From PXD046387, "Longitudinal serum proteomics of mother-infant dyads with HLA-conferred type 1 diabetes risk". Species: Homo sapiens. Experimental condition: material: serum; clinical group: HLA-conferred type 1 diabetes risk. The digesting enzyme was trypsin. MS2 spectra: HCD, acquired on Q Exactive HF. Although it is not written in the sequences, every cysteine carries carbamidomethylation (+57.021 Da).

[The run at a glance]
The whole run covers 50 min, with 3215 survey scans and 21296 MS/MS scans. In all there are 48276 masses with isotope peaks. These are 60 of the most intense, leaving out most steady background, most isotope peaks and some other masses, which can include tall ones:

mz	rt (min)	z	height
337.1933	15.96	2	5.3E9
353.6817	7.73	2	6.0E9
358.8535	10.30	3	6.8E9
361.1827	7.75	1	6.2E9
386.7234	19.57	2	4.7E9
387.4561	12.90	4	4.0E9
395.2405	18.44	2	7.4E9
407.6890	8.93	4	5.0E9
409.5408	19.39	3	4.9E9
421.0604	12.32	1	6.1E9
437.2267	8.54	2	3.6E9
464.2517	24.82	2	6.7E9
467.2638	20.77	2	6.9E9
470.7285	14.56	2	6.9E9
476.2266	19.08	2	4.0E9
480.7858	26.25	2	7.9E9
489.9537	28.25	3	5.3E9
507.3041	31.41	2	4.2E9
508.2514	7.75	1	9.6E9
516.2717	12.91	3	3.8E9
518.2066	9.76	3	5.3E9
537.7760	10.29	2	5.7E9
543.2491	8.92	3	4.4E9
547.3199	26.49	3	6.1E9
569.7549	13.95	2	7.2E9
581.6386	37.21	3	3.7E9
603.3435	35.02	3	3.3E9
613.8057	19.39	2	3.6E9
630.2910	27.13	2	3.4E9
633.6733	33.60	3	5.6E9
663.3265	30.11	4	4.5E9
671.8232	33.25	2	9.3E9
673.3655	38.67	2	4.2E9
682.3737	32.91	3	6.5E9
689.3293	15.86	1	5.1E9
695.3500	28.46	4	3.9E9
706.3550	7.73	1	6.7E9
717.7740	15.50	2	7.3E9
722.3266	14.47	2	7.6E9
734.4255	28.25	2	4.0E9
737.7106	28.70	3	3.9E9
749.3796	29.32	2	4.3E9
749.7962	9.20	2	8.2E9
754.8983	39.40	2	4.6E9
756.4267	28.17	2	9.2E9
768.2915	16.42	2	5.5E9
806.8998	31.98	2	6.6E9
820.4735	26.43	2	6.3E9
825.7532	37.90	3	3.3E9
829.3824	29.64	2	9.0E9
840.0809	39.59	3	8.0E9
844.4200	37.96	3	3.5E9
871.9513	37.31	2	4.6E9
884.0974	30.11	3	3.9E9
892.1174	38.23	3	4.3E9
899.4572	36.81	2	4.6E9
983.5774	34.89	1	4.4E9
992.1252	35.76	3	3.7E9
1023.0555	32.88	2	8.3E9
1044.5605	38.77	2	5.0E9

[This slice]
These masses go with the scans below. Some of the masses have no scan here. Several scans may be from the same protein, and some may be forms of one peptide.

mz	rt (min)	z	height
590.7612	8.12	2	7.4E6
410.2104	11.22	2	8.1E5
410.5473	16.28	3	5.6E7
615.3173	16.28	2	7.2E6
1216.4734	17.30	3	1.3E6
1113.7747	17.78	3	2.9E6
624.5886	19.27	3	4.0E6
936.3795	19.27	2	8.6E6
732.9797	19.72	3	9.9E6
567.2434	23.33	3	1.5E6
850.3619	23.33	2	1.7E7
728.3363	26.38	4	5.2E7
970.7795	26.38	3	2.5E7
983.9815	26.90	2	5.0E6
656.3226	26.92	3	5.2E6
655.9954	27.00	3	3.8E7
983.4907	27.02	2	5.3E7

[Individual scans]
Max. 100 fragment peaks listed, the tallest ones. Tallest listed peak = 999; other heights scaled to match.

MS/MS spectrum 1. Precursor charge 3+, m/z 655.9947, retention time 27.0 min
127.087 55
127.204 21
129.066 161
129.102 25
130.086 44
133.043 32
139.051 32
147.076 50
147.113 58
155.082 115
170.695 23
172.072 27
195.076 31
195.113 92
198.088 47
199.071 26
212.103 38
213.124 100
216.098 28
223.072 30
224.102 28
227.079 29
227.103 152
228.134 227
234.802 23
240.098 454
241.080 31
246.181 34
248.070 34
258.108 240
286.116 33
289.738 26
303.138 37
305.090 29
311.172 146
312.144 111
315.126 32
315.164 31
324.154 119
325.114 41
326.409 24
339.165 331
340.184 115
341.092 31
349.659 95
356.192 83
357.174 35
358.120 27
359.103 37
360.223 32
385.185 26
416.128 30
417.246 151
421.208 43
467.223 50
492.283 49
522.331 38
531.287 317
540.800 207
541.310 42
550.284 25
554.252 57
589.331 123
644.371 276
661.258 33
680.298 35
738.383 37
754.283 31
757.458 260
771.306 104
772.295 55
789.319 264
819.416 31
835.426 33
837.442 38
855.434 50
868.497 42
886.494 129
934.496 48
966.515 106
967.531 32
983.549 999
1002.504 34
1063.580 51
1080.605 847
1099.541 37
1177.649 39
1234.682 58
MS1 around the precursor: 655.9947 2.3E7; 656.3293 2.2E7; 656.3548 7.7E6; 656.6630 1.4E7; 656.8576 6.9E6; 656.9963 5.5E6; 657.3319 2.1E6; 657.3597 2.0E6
Sequence: EQVQSCGPPPELLNGNVK
Probability correct: 99%
Competing matches: nothing close
From: Complement factor H (CFH, P08603)
Peaks accounted for:
* 147.113 = y1
* 246.181 = y2
* 360.223 = y3
* 417.246 = y4
* 531.287 = y5
* 644.371 = y6
* 757.458 = y7
* 886.494 = y8
* 983.549 = y9
* 492.283 = y9 2+
* 1080.605 = y10
* 540.800 = y10 2+
* 1177.649 = y11
* 589.331 = y11 2+
* 1234.682 = y12
* 258.108 = b2
* 357.174 = b3
* 789.319 = b7
* 129.102 = y1-H2O
* 130.086 = y1-NH3
* 868.497 = y8-H2O
* 966.515 = y9-NH3
* 1063.580 = y10-NH3
* 240.098 = b2-H2O
* 241.080 = b2-NH3
* 339.165 = b3-H2O
* 467.223 = b4-H2O
* 554.252 = b5-H2O
* 771.306 = b7-H2O
* 772.295 = b7-NH3
* 127.087 = int GP-CO
* 155.082 = int GP
* 172.072 = int NG
* 195.113 = int PP
* 198.088 = int QS-H2O
* 216.098 = int QS
* 227.103 = int PE
* 228.134 = int QV
* 248.070 = int SC
* 286.116 = int NGN
* 305.090 = int SCG
* 315.164 = int VQS
* 324.154 = int PPE
* 340.184 = int PEL
* 356.192 = int QVQ
* 385.185 = int NGNV
* 421.208 = int PPPE
* 133.043 = imm C(cam)

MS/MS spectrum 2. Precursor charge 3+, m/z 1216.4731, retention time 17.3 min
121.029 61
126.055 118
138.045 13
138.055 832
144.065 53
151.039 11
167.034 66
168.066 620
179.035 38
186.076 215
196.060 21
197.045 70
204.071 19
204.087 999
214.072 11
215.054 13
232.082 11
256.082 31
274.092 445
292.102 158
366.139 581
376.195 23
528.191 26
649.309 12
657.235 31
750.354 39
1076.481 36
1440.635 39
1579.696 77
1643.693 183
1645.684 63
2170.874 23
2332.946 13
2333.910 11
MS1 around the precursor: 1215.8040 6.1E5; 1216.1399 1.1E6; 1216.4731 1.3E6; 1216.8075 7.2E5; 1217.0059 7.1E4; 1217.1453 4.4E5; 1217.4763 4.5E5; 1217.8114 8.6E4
Sequence: M(ox)DGASN(HexNAc4Hex5NeuAc2)VTCINSR at M+2
Probability correct: 90%
Competing matches: nothing close
From: Complement factor H (CFH, P08603)
Peaks accounted for:
* 376.195 = y3
* 649.309 = y5
* 750.354 = y6
* 138.055 = oxonium HexNAc fragment
* 144.065 = oxonium HexNAc fragment
* 168.066 = oxonium HexNAc-2H2O
* 186.076 = oxonium HexNAc-H2O
* 204.087 = oxonium HexNAc
* 274.092 = oxonium NeuAc-H2O
* 292.102 = oxonium NeuAc
* 366.139 = oxonium HexHexNAc
* 528.191 = oxonium Hex2HexNAc
* 657.235 = oxonium HexHexNAcNeuAc
* 1440.635 = Y0
* 1643.693 = Y1
* 2170.874 = Y4
* 2332.946 = Y5

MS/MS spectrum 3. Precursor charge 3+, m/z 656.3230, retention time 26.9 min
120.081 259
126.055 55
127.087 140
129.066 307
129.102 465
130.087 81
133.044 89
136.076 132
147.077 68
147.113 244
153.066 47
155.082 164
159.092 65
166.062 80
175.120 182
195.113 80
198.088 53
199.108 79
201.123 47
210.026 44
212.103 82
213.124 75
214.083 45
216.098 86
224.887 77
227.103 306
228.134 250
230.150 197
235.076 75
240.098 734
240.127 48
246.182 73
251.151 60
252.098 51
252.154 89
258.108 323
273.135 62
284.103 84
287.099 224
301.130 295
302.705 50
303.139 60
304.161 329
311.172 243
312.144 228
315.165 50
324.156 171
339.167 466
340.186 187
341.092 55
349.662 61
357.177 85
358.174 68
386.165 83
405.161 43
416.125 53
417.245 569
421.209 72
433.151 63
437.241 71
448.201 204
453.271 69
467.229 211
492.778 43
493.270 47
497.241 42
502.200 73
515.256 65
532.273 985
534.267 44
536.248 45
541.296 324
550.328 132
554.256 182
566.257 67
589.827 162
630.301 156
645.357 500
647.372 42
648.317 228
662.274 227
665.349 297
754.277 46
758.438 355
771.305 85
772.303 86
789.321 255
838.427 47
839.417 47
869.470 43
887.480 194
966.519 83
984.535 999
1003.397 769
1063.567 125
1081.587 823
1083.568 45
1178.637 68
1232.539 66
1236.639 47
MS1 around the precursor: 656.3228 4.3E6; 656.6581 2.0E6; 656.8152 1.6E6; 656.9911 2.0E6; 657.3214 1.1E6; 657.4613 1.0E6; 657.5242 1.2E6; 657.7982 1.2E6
Compared with scan 1, the neutral mass is about 0.98 Da heavier. The peaks in common include that scan's b2, b3, b7, y1, y2 and y4. Moved by the same mass: scan 1's y5 to 532.273, y6 to 645.357, y7 to 758.438, y8 to 887.480, y9 to 984.535.
Sequence: EQVQSCGPPPELLN(deam)GNVK
Probability correct: 99%
Competing matches: nothing close
From: Complement factor H (CFH, P08603)
Peaks accounted for:
* 147.113 = y1
* 246.182 = y2
* 417.245 = y4
* 532.273 = y5
* 645.357 = y6
* 758.438 = y7
* 887.480 = y8
* 984.535 = y9
* 492.778 = y9 2+
* 1081.587 = y10
* 541.296 = y10 2+
* 1178.637 = y11
* 589.827 = y11 2+
* 258.108 = b2
* 357.177 = b3
* 789.321 = b7
* 129.102 = y1-H2O
* 130.087 = y1-NH3
* 869.470 = y8-H2O
* 966.519 = y9-H2O
* 1063.567 = y10-H2O
* 240.098 = b2-H2O
* 339.167 = b3-H2O
* 467.229 = b4-H2O
* 554.256 = b5-H2O
* 771.305 = b7-H2O
* 772.303 = b7-NH3
* 127.087 = int GP-CO
* 155.082 = int GP
* 195.113 = int PP
* 198.088 = int QS-H2O
* 199.108 = int PE-CO
* 216.098 = int QS
* 227.103 = int PE
* 228.134 = int QV
* 287.099 = int N(deam)GN
* 315.165 = int VQS
* 324.156 = int PPE
* 340.186 = int PEL
* 386.165 = int N(deam)GNV
* 421.209 = int PPPE
* 433.151 = int QSCG
* 437.241 = int PPEL
* 453.271 = int PELL
* 550.328 = int PPELL
* 647.372 = int PPPELL
* 665.349 = int PPELLN(deam)
* 133.044 = imm C(cam)

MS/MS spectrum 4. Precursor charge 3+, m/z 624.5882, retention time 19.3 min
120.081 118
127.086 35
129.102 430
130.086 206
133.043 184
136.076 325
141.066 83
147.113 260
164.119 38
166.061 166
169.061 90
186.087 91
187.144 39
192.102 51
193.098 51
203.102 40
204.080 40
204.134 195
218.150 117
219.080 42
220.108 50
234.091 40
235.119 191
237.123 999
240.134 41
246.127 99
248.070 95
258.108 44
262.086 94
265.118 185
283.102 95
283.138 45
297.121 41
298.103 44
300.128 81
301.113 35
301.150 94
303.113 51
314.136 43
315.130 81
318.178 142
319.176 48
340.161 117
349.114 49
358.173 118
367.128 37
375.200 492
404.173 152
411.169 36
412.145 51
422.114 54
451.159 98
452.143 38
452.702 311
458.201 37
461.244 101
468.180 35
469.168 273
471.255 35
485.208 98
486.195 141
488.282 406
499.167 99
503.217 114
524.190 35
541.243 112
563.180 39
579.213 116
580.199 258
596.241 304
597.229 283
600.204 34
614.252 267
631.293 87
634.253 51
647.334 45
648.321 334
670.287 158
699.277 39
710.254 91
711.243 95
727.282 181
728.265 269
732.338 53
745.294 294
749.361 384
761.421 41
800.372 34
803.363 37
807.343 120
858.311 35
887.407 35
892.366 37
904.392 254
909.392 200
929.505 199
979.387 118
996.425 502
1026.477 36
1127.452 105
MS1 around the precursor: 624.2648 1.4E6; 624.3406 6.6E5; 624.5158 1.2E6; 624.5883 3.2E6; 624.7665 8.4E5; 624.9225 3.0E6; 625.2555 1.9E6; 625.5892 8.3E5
Sequence: QGENGQMMSCTCLGNGK
Probability correct: 99%
Competing matches: nothing close
From: Fibronectin (FN1, P02751)
Peaks accounted for:
* 147.113 = y1
* 204.134 = y2
* 318.178 = y3
* 375.200 = y4
* 488.282 = y5
* 749.361 = y7
* 909.392 = y8
* 996.425 = y9
* 186.087 = b2
* 315.130 = b3
* 486.195 = b5
* 614.252 = b6
* 745.294 = b7
* 129.102 = y1-H2O
* 130.086 = y1-NH3
* 301.150 = y3-NH3
* 358.173 = y4-NH3
* 471.255 = y5-NH3
* 631.293 = y6-NH3
* 732.338 = y7-NH3
* 892.366 = y8-NH3
* 169.061 = b2-NH3
* 297.121 = b3-H2O
* 298.103 = b3-NH3
* 412.145 = b4-NH3
* 468.180 = b5-H2O
* 469.168 = b5-NH3
* 596.241 = b6-H2O
* 597.229 = b6-NH3
* 727.282 = b7-H2O
* 728.265 = b7-NH3
* 458.201 = a5
* 219.080 = int MS
* 234.091 = int CT-CO
* 248.070 = int SC
* 262.086 = int CT
* 283.102 = int GEN-H2O
* 300.128 = int NGQ
* 301.113 = int GEN
* 422.114 = int CTC
* 133.043 = imm C(cam)

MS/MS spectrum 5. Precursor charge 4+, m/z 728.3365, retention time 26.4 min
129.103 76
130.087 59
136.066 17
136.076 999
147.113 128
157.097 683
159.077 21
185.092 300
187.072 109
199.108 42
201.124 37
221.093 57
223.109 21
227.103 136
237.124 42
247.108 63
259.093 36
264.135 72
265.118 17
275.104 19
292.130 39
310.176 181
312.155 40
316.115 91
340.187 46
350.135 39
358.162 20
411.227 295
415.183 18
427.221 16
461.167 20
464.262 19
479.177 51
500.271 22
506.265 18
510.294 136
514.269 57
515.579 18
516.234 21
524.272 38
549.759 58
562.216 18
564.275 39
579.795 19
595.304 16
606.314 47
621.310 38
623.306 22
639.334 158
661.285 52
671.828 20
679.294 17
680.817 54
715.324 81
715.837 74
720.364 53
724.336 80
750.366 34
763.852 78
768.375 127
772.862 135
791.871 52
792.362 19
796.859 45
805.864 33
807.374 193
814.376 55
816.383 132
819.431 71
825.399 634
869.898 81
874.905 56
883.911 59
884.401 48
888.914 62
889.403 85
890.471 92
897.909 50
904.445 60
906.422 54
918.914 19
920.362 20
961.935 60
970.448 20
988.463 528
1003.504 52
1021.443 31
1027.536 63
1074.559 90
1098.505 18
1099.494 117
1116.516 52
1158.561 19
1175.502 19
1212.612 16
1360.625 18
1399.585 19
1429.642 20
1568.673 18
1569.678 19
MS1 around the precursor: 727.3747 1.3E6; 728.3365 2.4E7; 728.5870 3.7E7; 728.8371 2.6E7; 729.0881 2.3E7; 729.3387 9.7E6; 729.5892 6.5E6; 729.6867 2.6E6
Sequence: SPPEISHGVVAHMSDSYQYGEEVTYK
Probability correct: 99%
Competing matches: nothing close
From: Complement factor H (CFH, P08603)
Peaks accounted for:
* 147.113 = y1
* 310.176 = y2
* 411.227 = y3
* 510.294 = y4
* 639.334 = y5
* 768.375 = y6
* 825.399 = y7
* 988.463 = y8
* 1116.516 = y9
* 1568.673 = y13
* 185.092 = b2
* 524.272 = b5
* 904.445 = b9
* 1074.559 = b11
* 606.314 = b12 2+
* 671.828 = b13 2+
* 772.862 = b15 2+
* 515.579 = b15 3+
* 816.383 = b16 2+
* 897.909 = b17 2+
* 961.935 = b18 2+
* 129.103 = y1-H2O
* 130.087 = y1-NH3
* 750.366 = y6-H2O
* 970.448 = y8-H2O
* 1098.505 = y9-H2O
* 1099.494 = y9-NH3
* 549.759 = y9-H2O 2+
* 264.135 = b3-H2O
* 506.265 = b5-H2O
* 763.852 = b15-H2O 2+
* 888.914 = b17-H2O 2+
* 157.097 = a2
* 159.077 = int GE-CO
* 187.072 = int GE
* 199.108 = int PE-CO
* 201.124 = int IS
* 221.093 = int YG
* 227.103 = int PE
* 237.124 = int TY-CO
* 247.108 = int TY-H2O
* 259.093 = int EE
* 265.118 = int TY
* 292.130 = int YQ
* 316.115 = int GEE
* 340.187 = int PEI
* 350.135 = int YGE
* 358.162 = int EEV
* 415.183 = int GEEV
* 427.221 = int PEIS
* 479.177 = int YGEE
* 564.275 = int PEISH
* 136.076 = imm Y
* 1569.678 = y13 M+1

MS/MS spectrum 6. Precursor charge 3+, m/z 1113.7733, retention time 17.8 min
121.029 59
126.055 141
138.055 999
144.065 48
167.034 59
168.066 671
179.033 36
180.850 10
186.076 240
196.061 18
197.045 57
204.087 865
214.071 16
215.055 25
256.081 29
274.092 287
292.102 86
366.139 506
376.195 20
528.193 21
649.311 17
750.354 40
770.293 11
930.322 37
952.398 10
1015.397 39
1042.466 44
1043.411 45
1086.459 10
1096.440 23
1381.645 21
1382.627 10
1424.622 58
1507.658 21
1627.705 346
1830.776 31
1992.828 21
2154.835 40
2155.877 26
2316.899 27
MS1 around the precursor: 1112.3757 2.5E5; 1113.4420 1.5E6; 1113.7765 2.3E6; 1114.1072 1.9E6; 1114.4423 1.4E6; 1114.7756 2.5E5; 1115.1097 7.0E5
Sequence: MDGASN(HexNAc4Hex5NeuAc1)VTCINSR at M+1
Probability correct: 90%
Competing matches: nothing close
From: Complement factor H (CFH, P08603)
Peaks accounted for:
* 376.195 = y3
* 649.311 = y5
* 750.354 = y6
* 138.055 = oxonium HexNAc fragment
* 144.065 = oxonium HexNAc fragment
* 168.066 = oxonium HexNAc-2H2O
* 186.076 = oxonium HexNAc-H2O
* 204.087 = oxonium HexNAc
* 274.092 = oxonium NeuAc-H2O
* 292.102 = oxonium NeuAc
* 366.139 = oxonium HexHexNAc
* 528.193 = oxonium Hex2HexNAc
* 1424.622 = Y0
* 1627.705 = Y1
* 1830.776 = Y2
* 1992.828 = Y3
* 2316.899 = Y5

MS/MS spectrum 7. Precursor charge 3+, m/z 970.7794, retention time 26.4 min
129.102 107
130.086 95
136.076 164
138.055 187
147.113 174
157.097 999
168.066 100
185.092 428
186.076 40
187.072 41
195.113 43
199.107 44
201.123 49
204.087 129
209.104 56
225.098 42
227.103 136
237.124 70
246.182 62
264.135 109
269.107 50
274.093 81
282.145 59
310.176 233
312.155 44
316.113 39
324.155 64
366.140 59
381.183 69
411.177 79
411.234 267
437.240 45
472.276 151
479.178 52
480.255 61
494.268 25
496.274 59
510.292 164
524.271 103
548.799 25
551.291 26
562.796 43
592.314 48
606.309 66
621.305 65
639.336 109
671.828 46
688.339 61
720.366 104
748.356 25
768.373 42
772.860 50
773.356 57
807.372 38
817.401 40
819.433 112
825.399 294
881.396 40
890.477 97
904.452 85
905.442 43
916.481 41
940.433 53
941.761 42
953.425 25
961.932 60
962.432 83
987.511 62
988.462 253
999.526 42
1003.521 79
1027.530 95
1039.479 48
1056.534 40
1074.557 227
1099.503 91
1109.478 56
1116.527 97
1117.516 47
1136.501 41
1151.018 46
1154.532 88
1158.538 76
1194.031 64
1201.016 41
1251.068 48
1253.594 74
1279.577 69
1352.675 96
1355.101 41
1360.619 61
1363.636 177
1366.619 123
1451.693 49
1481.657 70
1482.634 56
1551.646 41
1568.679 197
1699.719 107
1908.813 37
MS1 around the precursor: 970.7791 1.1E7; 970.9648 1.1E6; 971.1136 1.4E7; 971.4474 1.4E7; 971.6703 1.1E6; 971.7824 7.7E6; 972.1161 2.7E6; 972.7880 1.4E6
Same neutral mass as scan 5, in a different charge state and at about the same time. The peaks in common include that scan's y2, y4, y5, y6, y7, y8, y9 and y13.
Sequence: SPPEISHGVVAHMSDSYQYGEEVTYK
Probability correct: 99%
Competing matches: nothing close
From: Complement factor H (CFH, P08603)
Peaks accounted for:
* 147.113 = y1
* 310.176 = y2
* 510.292 = y4
* 639.336 = y5
* 768.373 = y6
* 825.399 = y7
* 988.462 = y8
* 1116.527 = y9
* 1279.577 = y10
* 1366.619 = y11
* 1481.657 = y12
* 1568.679 = y13
* 1699.719 = y14
* 1194.031 = y21 2+
* 1363.636 = y24 2+
* 185.092 = b2
* 282.145 = b3
* 524.271 = b5
* 748.356 = b7
* 904.452 = b9
* 1003.521 = b10
* 1074.557 = b11
* 606.309 = b12 2+
* 671.828 = b13 2+
* 772.860 = b15 2+
* 961.932 = b18 2+
* 1136.501 = b21 2+
* 1201.016 = b22 2+
* 129.102 = y1-H2O
* 130.086 = y1-NH3
* 1099.503 = y9-NH3
* 1551.646 = y13-NH3
* 1355.101 = y24-NH3 2+
* 264.135 = b3-H2O
* 1056.534 = b11-H2O
* 807.372 = b16-H2O 2+
* 953.425 = b18-NH3 2+
* 157.097 = a2
* 496.274 = a5
* 720.366 = a7
* 187.072 = int GE
* 195.113 = int PP
* 199.107 = int PE-CO
* 201.123 = int IS
* 209.104 = int AH
* 225.098 = int SH
* 227.103 = int PE
* 269.107 = int HM
* 316.113 = int GEE
* 324.155 = int PPE
* 437.240 = int PPEI
* 479.178 = int YGEE
* 136.076 = imm Y
* 773.356 = b15 2+ M+1
* 962.432 = b18 2+ M+1

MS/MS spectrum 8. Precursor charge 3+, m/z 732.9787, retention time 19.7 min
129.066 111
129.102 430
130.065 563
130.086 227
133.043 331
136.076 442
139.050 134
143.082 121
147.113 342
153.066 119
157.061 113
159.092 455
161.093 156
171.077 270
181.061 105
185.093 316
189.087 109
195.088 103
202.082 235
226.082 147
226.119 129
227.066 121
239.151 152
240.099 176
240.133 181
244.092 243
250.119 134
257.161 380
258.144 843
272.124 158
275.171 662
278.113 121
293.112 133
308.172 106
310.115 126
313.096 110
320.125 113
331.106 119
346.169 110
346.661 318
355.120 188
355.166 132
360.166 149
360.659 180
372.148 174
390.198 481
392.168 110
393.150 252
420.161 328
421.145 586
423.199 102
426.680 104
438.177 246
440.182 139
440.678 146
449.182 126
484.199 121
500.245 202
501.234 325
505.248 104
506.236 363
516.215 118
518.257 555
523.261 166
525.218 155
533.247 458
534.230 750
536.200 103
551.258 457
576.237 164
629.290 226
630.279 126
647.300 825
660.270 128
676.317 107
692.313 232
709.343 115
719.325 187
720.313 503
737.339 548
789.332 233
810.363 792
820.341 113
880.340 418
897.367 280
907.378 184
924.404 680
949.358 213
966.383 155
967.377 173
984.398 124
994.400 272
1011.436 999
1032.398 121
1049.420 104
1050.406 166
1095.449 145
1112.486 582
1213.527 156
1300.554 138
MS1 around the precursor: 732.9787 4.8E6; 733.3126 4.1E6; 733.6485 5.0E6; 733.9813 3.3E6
Sequence: QDGHLWCSTTSNYEQDQK
Probability correct: 99%
Competing matches: nothing close
From: Fibronectin (FN1, P02751)
Peaks accounted for:
* 147.113 = y1
* 275.171 = y2
* 390.198 = y3
* 518.257 = y4
* 647.300 = y5
* 810.363 = y6
* 924.404 = y7
* 1011.436 = y8
* 1112.486 = y9
* 1213.527 = y10
* 1300.554 = y11
* 244.092 = b2
* 438.177 = b4
* 551.258 = b5
* 737.339 = b6
* 897.367 = b7
* 449.182 = b7 2+
* 984.398 = b8
* 129.102 = y1-H2O
* 130.086 = y1-NH3
* 257.161 = y2-H2O
* 258.144 = y2-NH3
* 500.245 = y4-H2O
* 501.234 = y4-NH3
* 629.290 = y5-H2O
* 630.279 = y5-NH3
* 907.378 = y7-NH3
* 1095.449 = y9-NH3
* 226.082 = b2-H2O
* 227.066 = b2-NH3
* 420.161 = b4-H2O
* 421.145 = b4-NH3
* 533.247 = b5-H2O
* 534.230 = b5-NH3
* 719.325 = b6-H2O
* 720.313 = b6-NH3
* 360.166 = b6-H2O 2+
* 360.659 = b6-NH3 2+
* 880.340 = b7-NH3
* 440.182 = b7-H2O 2+
* 440.678 = b7-NH3 2+
* 966.383 = b8-H2O
* 967.377 = b8-NH3
* 523.261 = a5
* 709.343 = a6
* 161.093 = int ST-CO
* 171.077 = int ST-H2O
* 189.087 = int ST
* 195.088 = int GH
* 202.082 = int SN
* 250.119 = int NY-CO
* 278.113 = int NY
* 293.112 = int YE
* 308.172 = int GHL
* 310.115 = int DGH
* 372.148 = int QDQ
* 423.199 = int DGHL
* 536.200 = int YEQD
* 133.043 = imm C(cam)
* 136.076 = imm Y
* 159.092 = imm W

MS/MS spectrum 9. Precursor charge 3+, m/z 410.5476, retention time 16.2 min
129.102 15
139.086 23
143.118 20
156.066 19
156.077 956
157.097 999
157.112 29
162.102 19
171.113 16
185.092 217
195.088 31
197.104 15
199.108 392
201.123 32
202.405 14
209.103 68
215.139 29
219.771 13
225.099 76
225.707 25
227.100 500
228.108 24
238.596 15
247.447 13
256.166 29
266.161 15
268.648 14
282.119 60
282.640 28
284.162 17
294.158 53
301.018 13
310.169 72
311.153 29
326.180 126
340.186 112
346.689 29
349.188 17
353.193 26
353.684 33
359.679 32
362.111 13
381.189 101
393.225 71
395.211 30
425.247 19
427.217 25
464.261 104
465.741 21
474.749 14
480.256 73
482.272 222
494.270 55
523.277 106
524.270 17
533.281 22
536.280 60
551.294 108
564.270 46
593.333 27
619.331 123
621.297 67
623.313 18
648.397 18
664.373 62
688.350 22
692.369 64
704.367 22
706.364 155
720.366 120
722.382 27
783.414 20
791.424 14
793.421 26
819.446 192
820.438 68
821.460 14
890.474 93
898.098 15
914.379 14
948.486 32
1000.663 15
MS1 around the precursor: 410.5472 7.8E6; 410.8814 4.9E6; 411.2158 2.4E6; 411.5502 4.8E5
Compared with scan 7, the neutral mass is about 1680.70 Da lighter. The peaks in common include scan 7's b2 and b5. Moved by the same mass, divided by the ion's charge: scan 7's y21 2+ to 353.684 (y7 2+ here), y24 2+ to 523.277 (y10 2+ here).
Sequence: SPPEISHGVVAH
Probability correct: 99%
Competing matches: nothing close
From: Complement factor H (CFH, P08603)
Peaks accounted for:
* 156.077 = y1
* 326.180 = y3
* 425.247 = y4
* 482.272 = y5
* 619.331 = y6
* 310.169 = y6 2+
* 706.364 = y7
* 353.684 = y7 2+
* 819.446 = y8
* 948.486 = y9
* 474.749 = y9 2+
* 523.277 = y10 2+
* 349.188 = y10 3+
* 185.092 = b2
* 524.270 = b5
* 209.103 = y2-H2O
* 688.350 = y7-H2O
* 465.741 = y9-H2O 2+
* 157.097 = a2
* 143.118 = int VA-CO
* 171.113 = int VA
* 195.088 = int HG
* 197.104 = int SH-CO
* 201.123 = int IS
* 225.099 = int SH
* 256.166 = int GVV
* 282.119 = int SHG
* 294.158 = int HGV
* 340.186 = int PEI
* 381.189 = int SHGV
* 393.225 = int HGVV
* 427.217 = int PEIS
* 621.297 = int PEISHG

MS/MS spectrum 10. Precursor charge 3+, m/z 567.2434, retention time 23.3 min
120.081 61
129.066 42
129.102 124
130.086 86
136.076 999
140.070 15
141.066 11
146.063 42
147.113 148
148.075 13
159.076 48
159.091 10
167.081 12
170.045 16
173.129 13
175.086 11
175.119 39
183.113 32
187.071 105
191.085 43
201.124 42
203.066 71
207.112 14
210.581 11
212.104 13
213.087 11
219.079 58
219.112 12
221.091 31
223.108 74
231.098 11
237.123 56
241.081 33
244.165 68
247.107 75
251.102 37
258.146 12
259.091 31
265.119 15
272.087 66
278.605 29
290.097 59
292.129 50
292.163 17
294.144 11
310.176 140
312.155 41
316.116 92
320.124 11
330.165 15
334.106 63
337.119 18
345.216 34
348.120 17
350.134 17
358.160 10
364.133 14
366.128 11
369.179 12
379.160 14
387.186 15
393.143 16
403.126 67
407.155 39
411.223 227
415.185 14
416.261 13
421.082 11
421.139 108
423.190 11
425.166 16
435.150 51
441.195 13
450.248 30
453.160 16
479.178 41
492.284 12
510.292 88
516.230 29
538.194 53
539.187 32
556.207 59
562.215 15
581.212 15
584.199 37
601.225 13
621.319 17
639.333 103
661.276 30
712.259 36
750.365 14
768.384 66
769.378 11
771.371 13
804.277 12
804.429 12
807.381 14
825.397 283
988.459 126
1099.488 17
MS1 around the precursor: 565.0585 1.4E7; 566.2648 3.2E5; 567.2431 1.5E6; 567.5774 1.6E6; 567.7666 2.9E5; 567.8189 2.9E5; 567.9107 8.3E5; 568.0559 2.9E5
Compared with scan 7, this peptide measures about 1210.61 Da lighter. Shared peaks include scan 7's y1, y2, y4, y5, y7 and y8.
Sequence: MSDSYQYGEEVTYK
Probability correct: 99%
Competing matches: nothing close
From: Complement factor H (CFH, P08603)
Peaks accounted for:
* 147.113 = y1
* 310.176 = y2
* 411.223 = y3
* 510.292 = y4
* 639.333 = y5
* 825.397 = y7
* 988.459 = y8
* 219.079 = b2
* 334.106 = b3
* 421.139 = b4
* 584.199 = b5
* 712.259 = b6
* 129.102 = y1-H2O
* 130.086 = y1-NH3
* 292.163 = y2-H2O
* 492.284 = y4-H2O
* 621.319 = y5-H2O
* 750.365 = y6-H2O
* 807.381 = y7-H2O
* 1099.488 = y9-NH3
* 403.126 = b4-H2O
* 191.085 = a2
* 393.143 = a4
* 556.207 = a5
* 159.076 = int GE-CO
* 173.129 = int VT-CO
* 183.113 = int VT-H2O
* 187.071 = int GE
* 201.124 = int VT
* 203.066 = int SD
* 221.091 = int YG
* 223.108 = int SY-CO
* 231.098 = int EE-CO
* 237.123 = int TY-CO
* 241.081 = int EE-H2O
* 247.107 = int TY-H2O
* 251.102 = int SY
* 259.091 = int EE
* 265.119 = int TY
* 272.087 = int SDS-H2O
* 290.097 = int SDS
* 292.129 = int YQ
* 312.155 = int EVT-H2O
* 316.116 = int GEE
* 330.165 = int EVT
* 348.120 = int DSY-H2O
* 350.134 = int YGE
* 358.160 = int EEV
* 366.128 = int DSY
* 379.160 = int SYQ
* 453.160 = int SDSY
* 479.178 = int YGEE
* 136.076 = imm Y

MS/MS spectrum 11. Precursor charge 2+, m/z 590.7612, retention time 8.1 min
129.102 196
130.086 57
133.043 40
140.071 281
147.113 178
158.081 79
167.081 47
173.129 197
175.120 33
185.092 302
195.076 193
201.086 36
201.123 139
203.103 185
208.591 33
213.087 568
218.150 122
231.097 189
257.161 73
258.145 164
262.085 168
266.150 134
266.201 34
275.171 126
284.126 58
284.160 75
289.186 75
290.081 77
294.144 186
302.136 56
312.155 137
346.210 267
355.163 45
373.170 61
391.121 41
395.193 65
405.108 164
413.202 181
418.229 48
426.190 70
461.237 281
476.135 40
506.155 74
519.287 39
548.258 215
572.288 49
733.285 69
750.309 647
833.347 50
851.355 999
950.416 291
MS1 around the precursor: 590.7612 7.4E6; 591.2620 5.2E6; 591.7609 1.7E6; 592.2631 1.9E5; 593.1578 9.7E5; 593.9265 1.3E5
Sequence: ETVTCEDAQK
Probability correct: 99%
Competing matches: nothing close
From: Mannose-binding protein C (MBL2, P11226)
Peaks accounted for:
* 147.113 = y1
* 275.171 = y2
* 346.210 = y3
* 461.237 = y4
* 750.309 = y6
* 851.355 = y7
* 426.190 = y7 2+
* 950.416 = y8
* 231.097 = b2
* 129.102 = y1-H2O
* 130.086 = y1-NH3
* 257.161 = y2-H2O
* 258.145 = y2-NH3
* 733.285 = y6-NH3
* 833.347 = y7-H2O
* 213.087 = b2-H2O
* 312.155 = b3-H2O
* 413.202 = b4-H2O
* 203.103 = a2
* 173.129 = int TV-CO
* 201.123 = int TV
* 262.085 = int TC
* 290.081 = int CE
* 405.108 = int CED
* 506.155 = int TCED
* 133.043 = imm C(cam)

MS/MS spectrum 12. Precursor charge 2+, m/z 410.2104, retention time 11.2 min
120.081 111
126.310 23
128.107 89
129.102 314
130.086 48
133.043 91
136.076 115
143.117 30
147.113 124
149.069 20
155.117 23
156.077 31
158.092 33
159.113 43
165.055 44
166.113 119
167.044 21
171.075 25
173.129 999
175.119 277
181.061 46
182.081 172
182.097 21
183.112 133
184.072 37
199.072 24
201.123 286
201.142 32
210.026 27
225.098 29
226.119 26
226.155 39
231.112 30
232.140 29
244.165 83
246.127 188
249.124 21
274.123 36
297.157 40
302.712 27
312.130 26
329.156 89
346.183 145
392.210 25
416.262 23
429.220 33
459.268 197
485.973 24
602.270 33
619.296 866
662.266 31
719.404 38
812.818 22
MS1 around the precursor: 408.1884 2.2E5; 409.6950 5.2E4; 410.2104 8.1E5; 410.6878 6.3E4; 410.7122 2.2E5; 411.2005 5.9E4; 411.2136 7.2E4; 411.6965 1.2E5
Sequence: TVCINGR
Probability correct: 99%
Competing matches: nothing close
From: Complement factor H (CFH, P08603)
Peaks accounted for:
* 175.119 = y1
* 232.140 = y2
* 346.183 = y3
* 459.268 = y4
* 619.296 = y5
* 201.123 = b2
* 158.092 = y1-NH3
* 329.156 = y3-NH3
* 602.270 = y5-NH3
* 183.112 = b2-H2O
* 173.129 = a2
* 246.127 = int CI-CO
* 274.123 = int CI
* 133.043 = imm C(cam)

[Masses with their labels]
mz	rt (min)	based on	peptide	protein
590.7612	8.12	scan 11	ETVTCEDAQK	MBL2
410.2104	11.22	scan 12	TVCINGR	CFH
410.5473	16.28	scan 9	SPPEISHGVVAH	CFH
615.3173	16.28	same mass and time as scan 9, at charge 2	SPPEISHGVVAH	CFH
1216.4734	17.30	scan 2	M(ox)DGASN(HexNAc4Hex5NeuAc2)VTCINSR at M+2	CFH
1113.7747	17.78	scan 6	MDGASN(HexNAc4Hex5NeuAc1)VTCINSR at M+1	CFH
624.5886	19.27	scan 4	QGENGQMMSCTCLGNGK	FN1
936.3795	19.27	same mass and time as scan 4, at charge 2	QGENGQMMSCTCLGNGK	FN1
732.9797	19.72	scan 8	QDGHLWCSTTSNYEQDQK	FN1
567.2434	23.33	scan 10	MSDSYQYGEEVTYK	CFH
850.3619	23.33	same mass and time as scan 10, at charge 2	MSDSYQYGEEVTYK	CFH
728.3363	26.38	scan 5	SPPEISHGVVAHMSDSYQYGEEVTYK	CFH
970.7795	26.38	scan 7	SPPEISHGVVAHMSDSYQYGEEVTYK	CFH
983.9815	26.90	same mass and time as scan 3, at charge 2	EQVQSCGPPPELLN(deam)GNVK	CFH
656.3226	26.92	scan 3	EQVQSCGPPPELLN(deam)GNVK	CFH
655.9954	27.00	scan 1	EQVQSCGPPPELLNGNVK	CFH
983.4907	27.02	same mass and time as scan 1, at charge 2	EQVQSCGPPPELLNGNVK	CFH

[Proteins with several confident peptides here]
- Scans 1, 2, 3, 5, 6, 7, 9, 10 and 12: 6 peptides of Complement factor H (CFH, P08603). These scans cover residues 625-642, 790-796, 933-958 and 1024-1036 of its 1231 residues.
- Scans 4 and 8: 2 peptides of Fibronectin (FN1, P02751). These scans cover residues 380-397 and 2358-2374 of its 2477 residues.